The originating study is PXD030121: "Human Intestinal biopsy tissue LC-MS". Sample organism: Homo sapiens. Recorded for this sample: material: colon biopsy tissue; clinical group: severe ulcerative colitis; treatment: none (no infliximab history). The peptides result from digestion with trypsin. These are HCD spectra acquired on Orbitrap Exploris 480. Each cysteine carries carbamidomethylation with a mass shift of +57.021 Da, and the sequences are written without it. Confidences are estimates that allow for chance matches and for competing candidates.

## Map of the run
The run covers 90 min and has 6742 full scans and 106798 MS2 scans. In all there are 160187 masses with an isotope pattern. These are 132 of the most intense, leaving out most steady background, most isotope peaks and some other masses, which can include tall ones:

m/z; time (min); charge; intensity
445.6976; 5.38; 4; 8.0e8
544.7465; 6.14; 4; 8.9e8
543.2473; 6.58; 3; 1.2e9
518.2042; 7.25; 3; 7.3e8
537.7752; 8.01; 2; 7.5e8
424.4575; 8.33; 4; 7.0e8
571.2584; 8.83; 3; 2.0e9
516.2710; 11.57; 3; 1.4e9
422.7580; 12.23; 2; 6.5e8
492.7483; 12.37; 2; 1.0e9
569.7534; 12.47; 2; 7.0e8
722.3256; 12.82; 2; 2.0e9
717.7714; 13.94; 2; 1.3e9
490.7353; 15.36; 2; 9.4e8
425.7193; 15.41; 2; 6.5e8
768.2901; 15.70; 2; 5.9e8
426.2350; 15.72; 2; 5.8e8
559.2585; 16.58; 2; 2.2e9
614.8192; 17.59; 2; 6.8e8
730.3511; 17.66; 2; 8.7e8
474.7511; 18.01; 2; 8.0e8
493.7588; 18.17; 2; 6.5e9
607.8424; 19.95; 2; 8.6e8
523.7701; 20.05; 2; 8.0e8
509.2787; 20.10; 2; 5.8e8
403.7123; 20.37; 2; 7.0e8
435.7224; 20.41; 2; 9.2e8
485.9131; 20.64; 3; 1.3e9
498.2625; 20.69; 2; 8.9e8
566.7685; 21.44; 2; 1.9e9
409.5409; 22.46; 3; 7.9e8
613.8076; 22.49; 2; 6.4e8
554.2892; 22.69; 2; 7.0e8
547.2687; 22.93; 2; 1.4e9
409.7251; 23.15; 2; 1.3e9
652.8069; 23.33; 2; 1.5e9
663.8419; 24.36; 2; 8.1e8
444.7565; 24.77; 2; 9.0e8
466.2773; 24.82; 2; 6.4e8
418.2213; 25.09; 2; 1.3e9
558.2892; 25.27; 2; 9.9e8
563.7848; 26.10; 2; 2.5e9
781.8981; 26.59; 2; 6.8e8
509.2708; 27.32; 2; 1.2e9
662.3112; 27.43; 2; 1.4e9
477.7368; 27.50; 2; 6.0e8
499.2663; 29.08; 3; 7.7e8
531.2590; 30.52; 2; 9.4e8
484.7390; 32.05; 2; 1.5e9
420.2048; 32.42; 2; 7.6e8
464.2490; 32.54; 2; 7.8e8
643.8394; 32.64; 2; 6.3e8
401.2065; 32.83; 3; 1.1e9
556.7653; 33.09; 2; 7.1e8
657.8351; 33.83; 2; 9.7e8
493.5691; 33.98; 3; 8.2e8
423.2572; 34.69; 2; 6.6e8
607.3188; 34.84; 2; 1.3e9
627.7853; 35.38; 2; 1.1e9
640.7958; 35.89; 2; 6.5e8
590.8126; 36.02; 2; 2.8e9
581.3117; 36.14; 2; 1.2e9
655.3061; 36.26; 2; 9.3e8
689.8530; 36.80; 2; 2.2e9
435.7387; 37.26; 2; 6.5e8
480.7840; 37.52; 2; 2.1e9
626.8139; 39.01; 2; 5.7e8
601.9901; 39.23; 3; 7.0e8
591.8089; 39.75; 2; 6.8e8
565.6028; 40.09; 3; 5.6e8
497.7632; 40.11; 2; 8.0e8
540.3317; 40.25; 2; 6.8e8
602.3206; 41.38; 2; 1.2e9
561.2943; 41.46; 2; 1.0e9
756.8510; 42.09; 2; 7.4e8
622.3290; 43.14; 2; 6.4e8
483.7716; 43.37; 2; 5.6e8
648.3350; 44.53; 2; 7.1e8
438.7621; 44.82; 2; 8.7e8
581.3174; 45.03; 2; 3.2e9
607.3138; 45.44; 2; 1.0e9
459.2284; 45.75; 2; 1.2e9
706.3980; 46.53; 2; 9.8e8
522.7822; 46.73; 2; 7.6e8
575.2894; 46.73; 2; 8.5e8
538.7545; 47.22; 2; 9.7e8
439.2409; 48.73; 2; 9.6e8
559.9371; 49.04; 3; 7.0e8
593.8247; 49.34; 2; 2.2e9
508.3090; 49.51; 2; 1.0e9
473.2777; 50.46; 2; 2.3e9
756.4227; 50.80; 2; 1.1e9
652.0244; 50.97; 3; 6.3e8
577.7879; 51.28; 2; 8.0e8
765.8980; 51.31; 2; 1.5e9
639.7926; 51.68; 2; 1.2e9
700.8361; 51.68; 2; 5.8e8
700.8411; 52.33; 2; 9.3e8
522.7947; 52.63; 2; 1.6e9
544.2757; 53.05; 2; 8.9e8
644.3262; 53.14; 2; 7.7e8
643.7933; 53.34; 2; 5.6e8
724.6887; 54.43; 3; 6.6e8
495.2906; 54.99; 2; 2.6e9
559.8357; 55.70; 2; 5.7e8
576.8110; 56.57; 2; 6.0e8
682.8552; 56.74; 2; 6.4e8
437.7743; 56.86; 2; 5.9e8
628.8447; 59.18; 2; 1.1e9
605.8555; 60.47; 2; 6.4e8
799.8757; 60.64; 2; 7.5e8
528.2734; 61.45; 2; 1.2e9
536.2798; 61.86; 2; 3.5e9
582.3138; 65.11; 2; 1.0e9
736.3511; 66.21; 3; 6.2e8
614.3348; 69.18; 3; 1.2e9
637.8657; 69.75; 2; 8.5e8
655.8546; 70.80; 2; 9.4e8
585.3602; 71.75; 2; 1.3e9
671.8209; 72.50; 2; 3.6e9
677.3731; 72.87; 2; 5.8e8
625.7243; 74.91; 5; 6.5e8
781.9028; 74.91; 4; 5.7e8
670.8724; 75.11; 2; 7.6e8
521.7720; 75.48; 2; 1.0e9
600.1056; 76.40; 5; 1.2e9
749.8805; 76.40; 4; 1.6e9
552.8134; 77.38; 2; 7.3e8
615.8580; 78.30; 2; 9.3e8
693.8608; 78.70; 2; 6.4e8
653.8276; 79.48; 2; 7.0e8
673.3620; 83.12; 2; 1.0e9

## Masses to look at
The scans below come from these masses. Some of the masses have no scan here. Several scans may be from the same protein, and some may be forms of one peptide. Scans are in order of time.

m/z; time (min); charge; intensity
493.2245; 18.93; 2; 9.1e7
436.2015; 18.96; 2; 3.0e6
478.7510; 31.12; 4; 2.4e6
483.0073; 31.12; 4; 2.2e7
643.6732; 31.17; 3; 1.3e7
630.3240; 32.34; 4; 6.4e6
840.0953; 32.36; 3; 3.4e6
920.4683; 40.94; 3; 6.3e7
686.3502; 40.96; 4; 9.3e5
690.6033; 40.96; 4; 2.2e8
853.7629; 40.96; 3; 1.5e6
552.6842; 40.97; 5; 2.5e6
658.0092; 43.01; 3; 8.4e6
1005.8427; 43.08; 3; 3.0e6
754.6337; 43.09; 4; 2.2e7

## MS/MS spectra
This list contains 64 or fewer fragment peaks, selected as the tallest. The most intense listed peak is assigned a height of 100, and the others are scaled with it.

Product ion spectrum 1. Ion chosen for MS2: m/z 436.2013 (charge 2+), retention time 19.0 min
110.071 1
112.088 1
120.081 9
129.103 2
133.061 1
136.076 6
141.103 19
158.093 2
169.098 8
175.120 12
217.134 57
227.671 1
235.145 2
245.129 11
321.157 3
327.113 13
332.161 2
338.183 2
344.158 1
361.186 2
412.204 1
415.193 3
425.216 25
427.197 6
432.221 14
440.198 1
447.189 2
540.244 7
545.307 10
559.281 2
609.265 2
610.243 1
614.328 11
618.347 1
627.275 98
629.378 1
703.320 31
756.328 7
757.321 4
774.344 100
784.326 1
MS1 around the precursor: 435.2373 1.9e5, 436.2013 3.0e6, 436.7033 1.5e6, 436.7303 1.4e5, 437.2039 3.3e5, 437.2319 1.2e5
Peak assignments: 175.12 y1 +R | 338.18 y2 +Y | 425.22 y3 +S | 540.24 y4 +D | 627.28 y5 +S | 774.34 y6 +F | 245.13 b2 +PF | 332.16 b3 +S | 447.19 b4 +D | 158.09 y1-NH3 | 321.16 y2-NH3 | 609.27 y5-H2O | 610.24 y5-NH3 | 756.33 y6-H2O | 757.32 y6-NH3 | 217.13 a2 | 427.20 prec-H2O++ | 112.09 imm(R-NH3) | 120.08 imm(F) | 136.08 imm(Y)
Top hit: PFSDSYR - near certain
From: Carbonic anhydrase 1 (CA1, P00915)

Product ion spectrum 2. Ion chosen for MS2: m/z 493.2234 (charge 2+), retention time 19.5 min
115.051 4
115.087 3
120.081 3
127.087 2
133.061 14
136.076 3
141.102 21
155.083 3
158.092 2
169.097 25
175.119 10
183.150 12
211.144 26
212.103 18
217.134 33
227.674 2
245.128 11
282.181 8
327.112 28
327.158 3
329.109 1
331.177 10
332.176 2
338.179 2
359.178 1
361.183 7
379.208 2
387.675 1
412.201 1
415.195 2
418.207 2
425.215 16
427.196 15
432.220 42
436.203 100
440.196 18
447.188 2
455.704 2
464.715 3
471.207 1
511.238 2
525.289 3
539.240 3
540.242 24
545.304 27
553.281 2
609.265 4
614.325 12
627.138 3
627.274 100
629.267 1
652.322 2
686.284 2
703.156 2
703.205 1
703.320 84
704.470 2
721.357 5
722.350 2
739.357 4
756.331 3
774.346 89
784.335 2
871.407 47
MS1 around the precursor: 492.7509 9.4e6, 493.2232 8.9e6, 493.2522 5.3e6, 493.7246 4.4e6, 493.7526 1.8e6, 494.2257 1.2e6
Against scan 1, the neutral mass is about 114.04 Da heavier. The two peak together, so the shorter may have broken off the longer in the ion source. Recurring here: that scan's y1, y2, y3, y4, y5 and y6.
Peak assignments: 175.12 y1 +R | 338.18 y2 +Y | 425.22 y3 +S | 540.24 y4 +D | 627.27 y5 +S | 774.35 y6 +F | 387.68 y6++ | 436.20 y7++ +P | 464.72 y8++ +G | 115.05 b2 +GG | 212.10 b3 +P | 158.09 y1-NH3 | 609.27 y5-H2O | 756.33 y6-H2O | 427.20 y7-H2O++ | 455.70 y8-H2O++ | 127.09 int(GP-CO) | 155.08 int(GP) | 217.13 int(PF-CO) | 245.13 int(PF) | 447.19 int(PFSD) | 120.08 imm(F) | 136.08 imm(Y)
Top hit: GGPFSDSYR - near certain
From: Carbonic anhydrase 1 (CA1, P00915)
Probably mixed in: IPACIAGER, charge 2, m/z 493.76; its peaks: 211.14 b2 | 282.18 b3 | 361.18 y3 | 432.22 y4 | 545.30 y5

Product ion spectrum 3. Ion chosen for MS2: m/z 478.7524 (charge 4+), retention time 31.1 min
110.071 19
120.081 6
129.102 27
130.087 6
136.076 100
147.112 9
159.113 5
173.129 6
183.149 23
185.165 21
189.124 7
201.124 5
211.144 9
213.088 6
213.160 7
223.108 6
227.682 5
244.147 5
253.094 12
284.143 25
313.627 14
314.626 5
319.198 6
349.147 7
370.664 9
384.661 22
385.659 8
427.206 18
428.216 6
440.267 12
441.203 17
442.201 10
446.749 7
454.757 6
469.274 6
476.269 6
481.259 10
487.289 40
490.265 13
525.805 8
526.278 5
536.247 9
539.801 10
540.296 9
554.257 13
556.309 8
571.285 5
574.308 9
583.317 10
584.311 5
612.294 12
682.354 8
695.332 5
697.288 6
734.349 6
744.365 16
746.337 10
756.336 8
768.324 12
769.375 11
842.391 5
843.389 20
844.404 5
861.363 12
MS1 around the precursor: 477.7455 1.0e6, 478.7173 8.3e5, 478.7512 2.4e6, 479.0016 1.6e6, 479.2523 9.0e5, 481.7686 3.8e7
Peak assignments: 147.11 y1 +K | 319.20 y3 +TA | 487.29 y5 +PA | 244.15 y5++ | 584.31 y6 +N(-nh3) | 253.09 b2 +HD | 554.26 b5 +TSL | 682.35 b6 +K | 446.75 b8++ +PI | 490.27 b9++ +S | 539.80 b10++ +V | 583.32 b11++ +S | 129.10 y1-H2O | 130.09 y1-NH3 | 201.12 y2-NH3 | 469.27 y5-H2O | 284.14 y6-NH3++ | 536.25 b5-H2O | 481.26 b9-H2O++ | 574.31 b11-H2O++ | 183.15 int(PI-CO) | 211.14 int(PI) | 110.07 imm(H) | 136.08 imm(Y)
Top hit: HDTSLKPISVSYN(-nh3)PATAK - likely
From: Carbonic anhydrase 1 (CA1, P00915), if the peptide is right

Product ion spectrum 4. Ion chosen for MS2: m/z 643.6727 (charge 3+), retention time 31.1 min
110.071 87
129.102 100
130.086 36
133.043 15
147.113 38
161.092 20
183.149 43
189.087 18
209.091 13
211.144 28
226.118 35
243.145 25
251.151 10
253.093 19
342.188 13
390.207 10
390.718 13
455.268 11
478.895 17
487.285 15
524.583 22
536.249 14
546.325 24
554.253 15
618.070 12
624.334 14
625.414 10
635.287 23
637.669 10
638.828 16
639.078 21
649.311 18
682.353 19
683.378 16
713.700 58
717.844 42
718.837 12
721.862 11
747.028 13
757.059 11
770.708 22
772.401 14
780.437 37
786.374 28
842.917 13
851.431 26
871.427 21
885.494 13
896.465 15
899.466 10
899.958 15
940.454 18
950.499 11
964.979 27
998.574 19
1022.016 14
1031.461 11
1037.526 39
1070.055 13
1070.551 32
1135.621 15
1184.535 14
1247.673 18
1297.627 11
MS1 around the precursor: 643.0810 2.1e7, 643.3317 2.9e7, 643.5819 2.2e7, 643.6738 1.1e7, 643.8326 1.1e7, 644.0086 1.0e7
Peak assignments: 147.11 y1 +K | 487.29 y5 | 851.43 y8 +SYN | 950.50 y9 +V | 1037.53 y10 +S | 1247.67 y12 +PI | 624.33 y12++ | 896.47 y17++ | 253.09 b2 +HD | 554.25 b5 +TSL | 682.35 b6 +K | 390.21 b7++ +P | 721.86 b13++ | 129.10 y1-H2O | 130.09 y1-NH3 | 536.25 b5-H2O | 637.67 prec-H2O+++ | 110.07 imm(H)
Top hit: HDTSLKPISVSYNPATAK - near certain
From: Carbonic anhydrase 1 (CA1, P00915)
Probably mixed in: TSNKPLMIIHHLDECPHSQALK, charge 4, m/z 643.08; its peaks: 189.09 b2 | 546.33 y5 | 772.40 b7 | 780.44 y7 | 998.57 b9 | 1184.54 y10 | 1297.63 y11

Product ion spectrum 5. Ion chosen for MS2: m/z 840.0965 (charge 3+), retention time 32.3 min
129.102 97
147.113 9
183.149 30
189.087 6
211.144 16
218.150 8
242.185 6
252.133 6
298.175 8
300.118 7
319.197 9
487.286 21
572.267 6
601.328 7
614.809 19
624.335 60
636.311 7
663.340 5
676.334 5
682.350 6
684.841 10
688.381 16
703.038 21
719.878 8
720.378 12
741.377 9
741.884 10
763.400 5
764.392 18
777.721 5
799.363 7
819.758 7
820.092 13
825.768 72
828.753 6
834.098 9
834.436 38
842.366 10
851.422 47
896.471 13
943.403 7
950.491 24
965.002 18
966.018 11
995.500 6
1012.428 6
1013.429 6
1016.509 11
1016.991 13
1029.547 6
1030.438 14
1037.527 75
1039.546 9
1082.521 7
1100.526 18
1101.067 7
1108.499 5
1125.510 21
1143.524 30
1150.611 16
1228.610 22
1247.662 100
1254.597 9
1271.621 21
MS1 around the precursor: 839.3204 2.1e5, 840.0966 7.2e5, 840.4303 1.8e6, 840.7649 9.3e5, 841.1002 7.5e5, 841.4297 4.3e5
Relative to scan 4, this peptide measures about 589.27 Da heavier. The peaks in common include scan 4's y1, y5, y8, y9, y10, y12, y12++ and y17++. Shifted by that mass, divided by the ion's charge: scan 4's b2 to 842.37 (b7 here), b5 to 1143.52 (b10 here), b6 to 1271.62 (b11 here), b7++ to 684.84 (b12++ here), b13++ to 1016.51 (b18++ here).
Peak assignments: 147.11 y1 +K | 218.15 y2 +A | 319.20 y3 +T | 487.29 y5 +PA | 601.33 y6 +N | 764.39 y7 +Y | 851.42 y8 +S | 950.49 y9 +V | 1037.53 y10 +S | 1150.61 y11 +I | 1247.66 y12 +P | 624.34 y12++ | 688.38 y13++ +K | 896.47 y17++ | 965.00 y18++ +H | 1101.07 y20++ +TK(carb) | 189.09 b2 +TS | 842.37 b7 | 943.40 b8 +T | 1030.44 b9 +S | 1143.52 b10 +L | 572.27 b10++ | 1271.62 b11 +K | 636.31 b11++ | 684.84 b12++ +P | 741.38 b13++ +I | 834.44 b15++ +SV | 1016.51 b18++ +SYN | 129.10 y1-H2O | 300.12 b3-H2O | 1012.43 b9-H2O | 1013.43 b9-NH3 | 1125.51 b10-H2O | 1254.60 b11-NH3 | 676.33 b12-NH3++ | 834.10 prec-H2O+++ | 183.15 int(PI-CO) | 211.14 int(PI) | 242.19 int(LK) | 298.18 int(PIS) | 741.88 b13++ isotope
Top hit: TSETK(carb)HDTSLKPISVSYNPATAK - very likely
From: Carbonic anhydrase 1 (CA1, P00915)

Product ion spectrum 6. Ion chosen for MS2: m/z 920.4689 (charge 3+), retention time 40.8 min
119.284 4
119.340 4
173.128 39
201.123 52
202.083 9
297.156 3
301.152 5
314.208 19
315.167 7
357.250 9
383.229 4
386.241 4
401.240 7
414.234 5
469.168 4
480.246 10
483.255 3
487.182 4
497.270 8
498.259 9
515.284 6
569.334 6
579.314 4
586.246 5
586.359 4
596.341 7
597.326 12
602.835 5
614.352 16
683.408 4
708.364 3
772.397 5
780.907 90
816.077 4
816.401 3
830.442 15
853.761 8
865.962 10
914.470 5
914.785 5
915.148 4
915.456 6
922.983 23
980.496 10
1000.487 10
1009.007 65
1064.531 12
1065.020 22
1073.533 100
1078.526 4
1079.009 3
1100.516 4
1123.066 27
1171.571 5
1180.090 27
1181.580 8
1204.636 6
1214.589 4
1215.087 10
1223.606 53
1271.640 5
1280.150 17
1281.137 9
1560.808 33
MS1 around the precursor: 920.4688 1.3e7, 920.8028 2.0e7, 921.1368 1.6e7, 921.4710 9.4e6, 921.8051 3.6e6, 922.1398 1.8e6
Peak assignments: 357.25 y3 +PLK | 586.36 y5 +TQ | 683.41 y6 +P | 602.84 y10++ | 1560.81 y13 +PMQ | 780.91 y13++ | 830.44 y14++ +V | 865.96 y15++ +A | 922.98 y16++ +N | 980.50 y17++ +D | 1009.01 y18++ +G | 1073.53 y19++ +E | 1123.07 y20++ +V | 1180.09 y21++ +N | 1223.61 y22++ +S | 1280.15 y23++ +L | 853.76 y23+++ | 201.12 b2 +SL | 314.21 b3 +L | 401.24 b4 +S | 515.28 b5 +N | 614.35 b6 +V | 1100.52 b11 | 569.33 y5-NH3 | 772.40 y13-NH3++ | 1000.49 y18-NH3++ | 1064.53 y19-H2O++ | 1065.02 y19-NH3++ | 1171.57 y21-NH3++ | 1214.59 y22-H2O++ | 1215.09 y22-NH3++ | 1271.64 y23-NH3++ | 383.23 b4-H2O | 497.27 b5-H2O | 498.26 b5-NH3 | 596.34 b6-H2O | 597.33 b6-NH3 | 1181.58 b12-H2O | 1078.53 b20-H2O++ | 1079.01 b20-NH3++ | 173.13 a2 | 914.47 prec-H2O+++ | 914.79 prec-NH3+++ | 202.08 int(SN) | 297.16 int(LSN-H2O) | 301.15 int(SNV) | 315.17 int(LSN) | 414.23 int(LSNV)
Top hit: SLLSNVEGDNAVPMQHNNRPTQPLK - near certain
From: Carbonic anhydrase 1 (CA1, P00915)

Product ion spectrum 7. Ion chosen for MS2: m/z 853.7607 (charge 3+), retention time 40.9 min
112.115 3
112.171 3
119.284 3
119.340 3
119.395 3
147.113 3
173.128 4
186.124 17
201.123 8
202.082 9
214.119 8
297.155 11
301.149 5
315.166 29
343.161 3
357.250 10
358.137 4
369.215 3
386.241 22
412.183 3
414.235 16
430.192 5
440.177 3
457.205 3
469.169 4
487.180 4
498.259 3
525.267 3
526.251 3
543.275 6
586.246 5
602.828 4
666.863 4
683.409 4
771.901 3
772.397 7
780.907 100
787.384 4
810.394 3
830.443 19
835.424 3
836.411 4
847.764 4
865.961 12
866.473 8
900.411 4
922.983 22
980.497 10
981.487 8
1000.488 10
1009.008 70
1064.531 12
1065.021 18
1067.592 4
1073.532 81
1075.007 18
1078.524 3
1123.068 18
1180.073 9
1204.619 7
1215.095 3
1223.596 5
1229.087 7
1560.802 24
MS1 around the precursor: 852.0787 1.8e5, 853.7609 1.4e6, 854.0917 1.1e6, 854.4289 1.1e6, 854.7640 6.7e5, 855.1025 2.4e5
Relative to scan 6, the neutral mass is about 200.12 Da lighter. The two peak together, so the shorter may have broken off the longer in the ion source. The peaks in common include scan 6's y15++, y16++, y17++, y18++, y19++, y20++, y21++ and y22++. Shifted by that mass: scan 6's b5 to 315.17 (b3 here), b6 to 414.24 (b4 here), b11 to 900.41 (b9 here).
Peak assignments: 147.11 y1 +K | 357.25 y3 +PL | 683.41 y6 +PTQ | 1067.59 y9 +NNR | 602.83 y10++ +H | 666.86 y11++ +Q | 1560.80 y13 +PM | 780.91 y13++ | 830.44 y14++ +V | 865.96 y15++ +A | 922.98 y16++ +N | 980.50 y17++ +D | 1009.01 y18++ +G | 1073.53 y19++ +E | 1123.07 y20++ +V | 1180.07 y21++ +N | 1223.60 y22++ +S | 201.12 b2 +LS | 315.17 b3 +N | 414.24 b4 +V | 543.28 b5 +E | 900.41 b9 | 771.90 y13-H2O++ | 772.40 y13-NH3++ | 1000.49 y18-NH3++ | 1064.53 y19-H2O++ | 1065.02 y19-NH3++ | 1215.10 y22-NH3++ | 297.16 b3-H2O | 525.27 b5-H2O | 526.25 b5-NH3 | 1078.52 b11-H2O | 173.13 a2 | 386.24 a4 | 847.76 prec-H2O+++ | 186.12 int(NV-CO) | 202.08 int(SN) | 214.12 int(NV) | 301.15 int(SNV) | 343.16 int(NVE) | 358.14 int(GDNA) | 430.19 int(SNVE)
Top hit: LSNVEGDNAVPMQHNNRPTQPLK - near certain
From: Carbonic anhydrase 1 (CA1, P00915)

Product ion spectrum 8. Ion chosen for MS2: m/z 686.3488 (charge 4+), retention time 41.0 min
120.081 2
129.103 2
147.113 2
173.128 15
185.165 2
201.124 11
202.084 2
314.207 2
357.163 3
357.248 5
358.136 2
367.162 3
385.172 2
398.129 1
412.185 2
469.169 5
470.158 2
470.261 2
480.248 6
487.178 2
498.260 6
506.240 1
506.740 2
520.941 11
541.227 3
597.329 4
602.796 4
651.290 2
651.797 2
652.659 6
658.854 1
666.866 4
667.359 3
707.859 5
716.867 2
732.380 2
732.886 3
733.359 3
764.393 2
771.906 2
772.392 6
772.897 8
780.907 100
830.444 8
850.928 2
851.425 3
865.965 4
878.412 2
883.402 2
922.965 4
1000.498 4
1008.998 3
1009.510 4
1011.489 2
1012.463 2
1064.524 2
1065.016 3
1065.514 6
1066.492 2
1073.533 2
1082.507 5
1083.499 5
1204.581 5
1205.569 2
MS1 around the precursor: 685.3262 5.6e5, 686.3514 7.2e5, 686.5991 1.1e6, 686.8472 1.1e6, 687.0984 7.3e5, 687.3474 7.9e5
Compared with scan 6, the neutral mass is about 17.02 Da lighter. Recurring here: scan 6's b3, y3, y13++, y14++, y15++, y16++, y18++ and y19++. Shifted by that mass: that scan's b5 to 498.26, b6 to 597.33, b11 to 1083.50.
Peak assignments: 147.11 y1 +K | 357.25 y3 +PL | 666.87 y11++ | 732.38 y12++ +M | 780.91 y13++ +P | 520.94 y13+++ | 830.44 y14++ +V | 865.97 y15++ +A | 922.97 y16++ +N | 1009.00 y18++ +GD | 1073.53 y19++ +E | 201.12 b2 +SL | 314.21 b3 +L | 498.26 b5 +SN(-nh3) | 597.33 b6 +V | 1012.46 b10 | 1083.50 b11 +A | 129.10 y1-H2O | 771.91 y13-H2O++ | 772.39 y13-NH3++ | 1000.50 y18-NH3++ | 1064.52 y19-H2O++ | 1065.02 y19-NH3++ | 480.25 b5-H2O | 173.13 a2 | 470.26 a5 | 358.14 int(GDNA) | 732.89 y12++ isotope | 772.90 y13-NH3++ isotope | 1065.51 y19-NH3++ isotope
Top hit: SLLSN(-nh3)VEGDNAVPMQHNNRPTQPLK - likely; alternatively SLLSNVEGDN(-nh3)AVPMQHNNRPTQPLK - long shot
The fragments leave the site open.
From: Carbonic anhydrase 1 (CA1, P00915), if the peptide is right

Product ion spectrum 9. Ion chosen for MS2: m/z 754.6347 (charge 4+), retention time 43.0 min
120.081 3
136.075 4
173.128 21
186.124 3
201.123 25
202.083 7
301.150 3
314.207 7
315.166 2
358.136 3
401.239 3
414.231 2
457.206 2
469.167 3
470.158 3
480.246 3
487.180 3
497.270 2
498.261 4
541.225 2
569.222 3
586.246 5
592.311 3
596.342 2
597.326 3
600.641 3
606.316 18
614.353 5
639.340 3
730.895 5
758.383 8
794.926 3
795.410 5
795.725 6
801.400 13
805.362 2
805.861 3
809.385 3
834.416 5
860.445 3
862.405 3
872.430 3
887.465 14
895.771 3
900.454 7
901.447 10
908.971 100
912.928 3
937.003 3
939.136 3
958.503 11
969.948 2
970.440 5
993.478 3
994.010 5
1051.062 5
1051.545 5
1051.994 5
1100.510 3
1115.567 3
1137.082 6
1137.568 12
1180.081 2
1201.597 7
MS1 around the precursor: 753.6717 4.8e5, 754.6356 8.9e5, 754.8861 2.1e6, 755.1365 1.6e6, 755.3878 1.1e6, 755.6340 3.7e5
Against scan 6, this peptide measures about 256.12 Da heavier. Recurring here: that scan's b2, b3, b4, b6 and b11. Moved by the same mass, divided by the ion's charge: that scan's y10++ to 730.90 (y12++ here), y13++ to 908.97 (y15++ here), y14++ to 958.50 (y16++ here), y15++ to 994.01 (y17++ here), y16++ to 1051.06 (y18++ here).
Peak assignments: 730.90 y12++ | 794.93 y13++ +Q | 860.45 y14++ +M | 908.97 y15++ +P | 606.32 y15+++ | 958.50 y16++ +V | 639.34 y16+++ | 994.01 y17++ +A | 1051.06 y18++ +N | 1137.08 y20++ +GD | 758.38 y20+++ | 1201.60 y21++ +E | 801.40 y21+++ | 834.42 y22+++ +V | 872.43 y23+++ +N | 901.45 y24+++ +S | 939.14 y25+++ +L | 201.12 b2 +SL | 314.21 b3 +L | 401.24 b4 +S | 614.35 b6 +NV | 1100.51 b11 | 900.45 y15-NH3++ | 497.27 b5-H2O | 498.26 b5-NH3 | 596.34 b6-H2O | 597.33 b6-NH3 | 173.13 a2 | 202.08 int(SN) | 301.15 int(SNV) | 315.17 int(LSN) | 358.14 int(GDNA) | 414.23 int(LSNV)
Top hit: SLLSNVEGDNAVPMQHNNRPTQPLK(carb)GR - likely
From: Carbonic anhydrase 1 (CA1, P00915), if the peptide is right

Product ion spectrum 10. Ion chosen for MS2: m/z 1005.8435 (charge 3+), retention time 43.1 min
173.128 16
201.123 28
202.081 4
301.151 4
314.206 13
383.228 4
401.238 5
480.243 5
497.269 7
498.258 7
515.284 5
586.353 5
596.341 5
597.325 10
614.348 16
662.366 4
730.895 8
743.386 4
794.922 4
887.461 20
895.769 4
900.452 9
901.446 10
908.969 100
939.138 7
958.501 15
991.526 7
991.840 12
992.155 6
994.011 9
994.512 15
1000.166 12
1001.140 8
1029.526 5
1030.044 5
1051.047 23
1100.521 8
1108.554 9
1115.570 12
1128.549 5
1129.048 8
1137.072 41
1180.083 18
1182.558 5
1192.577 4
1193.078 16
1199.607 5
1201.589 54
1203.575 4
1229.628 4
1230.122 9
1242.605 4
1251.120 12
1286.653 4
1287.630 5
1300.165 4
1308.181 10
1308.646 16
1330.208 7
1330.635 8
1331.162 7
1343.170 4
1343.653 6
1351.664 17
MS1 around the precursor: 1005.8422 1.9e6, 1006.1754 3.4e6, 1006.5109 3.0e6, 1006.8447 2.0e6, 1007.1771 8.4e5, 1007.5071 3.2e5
Relative to scan 6, this peptide measures about 256.12 Da heavier. The peaks in common include scan 6's b2, b3, b4, b5, b6 and b11. Moved by the same mass, divided by the ion's charge: that scan's y10++ to 730.90 (y12++ here), y13++ to 908.97 (y15++ here), y14++ to 958.50 (y16++ here), y15++ to 994.01 (y17++ here), y16++ to 1051.05 (y18++ here).
Peak assignments: 662.37 y11++ | 730.90 y12++ +H | 794.92 y13++ +Q | 908.97 y15++ +PM | 958.50 y16++ +V | 994.01 y17++ +A | 1051.05 y18++ +N | 1108.55 y19++ +D | 1137.07 y20++ +G | 1201.59 y21++ +E | 1251.12 y22++ +V | 1351.66 y24++ +SN | 901.45 y24+++ | 939.14 y25+++ +L | 201.12 b2 +SL | 314.21 b3 +L | 401.24 b4 +S | 515.28 b5 +N | 614.35 b6 +V | 743.39 b7 +E | 1100.52 b11 | 900.45 y15-NH3++ | 1128.55 y20-NH3++ | 1192.58 y21-H2O++ | 1242.61 y22-NH3++ | 383.23 b4-H2O | 497.27 b5-H2O | 498.26 b5-NH3 | 596.34 b6-H2O | 597.33 b6-NH3 | 1182.56 b12-NH3 | 1129.05 b21-H2O++ | 1193.08 b22-H2O++ | 173.13 a2 | 586.35 a6 | 1000.17 prec-NH3+++ | 202.08 int(SN) | 301.15 int(SNV) | 994.51 y17++ isotope
Top hit: SLLSNVEGDNAVPMQHNNRPTQPLK(carb)GR - very likely
From: Carbonic anhydrase 1 (CA1, P00915)

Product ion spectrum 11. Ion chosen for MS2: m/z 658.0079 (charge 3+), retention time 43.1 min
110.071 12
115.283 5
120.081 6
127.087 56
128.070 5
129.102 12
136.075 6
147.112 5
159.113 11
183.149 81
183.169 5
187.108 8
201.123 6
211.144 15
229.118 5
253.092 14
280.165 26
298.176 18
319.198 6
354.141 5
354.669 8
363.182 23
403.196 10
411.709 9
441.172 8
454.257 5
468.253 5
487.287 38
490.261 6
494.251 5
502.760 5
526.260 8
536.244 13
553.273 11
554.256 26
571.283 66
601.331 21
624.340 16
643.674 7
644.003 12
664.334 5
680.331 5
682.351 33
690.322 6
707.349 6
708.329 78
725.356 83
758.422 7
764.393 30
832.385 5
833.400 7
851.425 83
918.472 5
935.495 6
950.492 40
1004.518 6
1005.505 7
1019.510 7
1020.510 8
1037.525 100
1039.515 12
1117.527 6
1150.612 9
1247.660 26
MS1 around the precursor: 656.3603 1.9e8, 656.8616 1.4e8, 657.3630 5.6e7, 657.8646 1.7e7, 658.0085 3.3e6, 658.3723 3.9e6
Compared with scan 4, this peptide measures about 43.01 Da heavier. The peaks in common include scan 4's b5, y1, y5, y8, y9, y10, y12 and y12++. Moved by the same mass, divided by the ion's charge: that scan's b6 to 725.36, b7++ to 411.71.
Peak assignments: 147.11 y1 +K | 319.20 y3 +TA | 487.29 y5 +PA | 601.33 y6 +N | 764.39 y7 +Y | 851.43 y8 +S | 950.49 y9 +V | 1037.53 y10 +S | 1150.61 y11 +I | 1247.66 y12 +P | 624.34 y12++ | 253.09 b2 +HD | 354.14 b3 +T | 441.17 b4 +S | 554.26 b5 +L | 725.36 b6 +K(carb) | 363.18 b6++ | 411.71 b7++ +P | 935.50 b8 +I | 468.25 b8++ | 129.10 y1-H2O | 201.12 y2-NH3 | 187.11 y4-NH3++ | 1019.51 y10-H2O | 536.24 b5-H2O | 707.35 b6-H2O | 708.33 b6-NH3 | 354.67 b6-NH3++ | 403.20 b7-NH3++ | 918.47 b8-NH3 | 1004.52 b9-H2O | 1005.51 b9-NH3 | 502.76 b9-H2O++ | 526.26 a5 | 183.15 int(PI-CO) | 211.14 int(PI) | 280.17 int(PIS-H2O) | 298.18 int(PIS) | 110.07 imm(H) | 136.08 imm(Y) | 1020.51 y10-H2O isotope
Top hit: HDTSLK(carb)PISVSYNPATAK - very likely
From: Carbonic anhydrase 1 (CA1, P00915)

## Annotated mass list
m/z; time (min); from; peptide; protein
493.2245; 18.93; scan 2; GGPFSDSYR; CA1
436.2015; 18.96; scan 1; PFSDSYR; CA1
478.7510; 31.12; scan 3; HDTSLKPISVSYN(-nh3)PATAK (uncertain); CA1, if the peptide is right
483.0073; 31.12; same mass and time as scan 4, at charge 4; HDTSLKPISVSYNPATAK; CA1
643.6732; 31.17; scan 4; HDTSLKPISVSYNPATAK; CA1
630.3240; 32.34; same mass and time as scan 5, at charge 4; TSETK(carb)HDTSLKPISVSYNPATAK; CA1
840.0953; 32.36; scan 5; TSETK(carb)HDTSLKPISVSYNPATAK; CA1
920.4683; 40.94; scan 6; SLLSNVEGDNAVPMQHNNRPTQPLK; CA1
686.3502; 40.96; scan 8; SLLSN(-nh3)VEGDNAVPMQHNNRPTQPLK (uncertain); CA1, if the peptide is right
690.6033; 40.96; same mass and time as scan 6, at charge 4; SLLSNVEGDNAVPMQHNNRPTQPLK; CA1
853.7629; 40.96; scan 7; LSNVEGDNAVPMQHNNRPTQPLK; CA1
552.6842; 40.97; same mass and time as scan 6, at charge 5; SLLSNVEGDNAVPMQHNNRPTQPLK; CA1
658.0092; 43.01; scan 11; HDTSLK(carb)PISVSYNPATAK; CA1
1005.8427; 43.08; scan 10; SLLSNVEGDNAVPMQHNNRPTQPLK(carb)GR; CA1
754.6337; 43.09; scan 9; SLLSNVEGDNAVPMQHNNRPTQPLK(carb)GR (uncertain); CA1, if the peptide is right

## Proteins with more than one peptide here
- Scans 1, 2, 4, 5, 6, 7, 10 and 11: 7 peptides of Carbonic anhydrase 1 (CA1, P00915). These scans cover residues 36-58, 82-90 and 229-255 of its 261 residues. Scans 3, 8 and 9 may belong here too.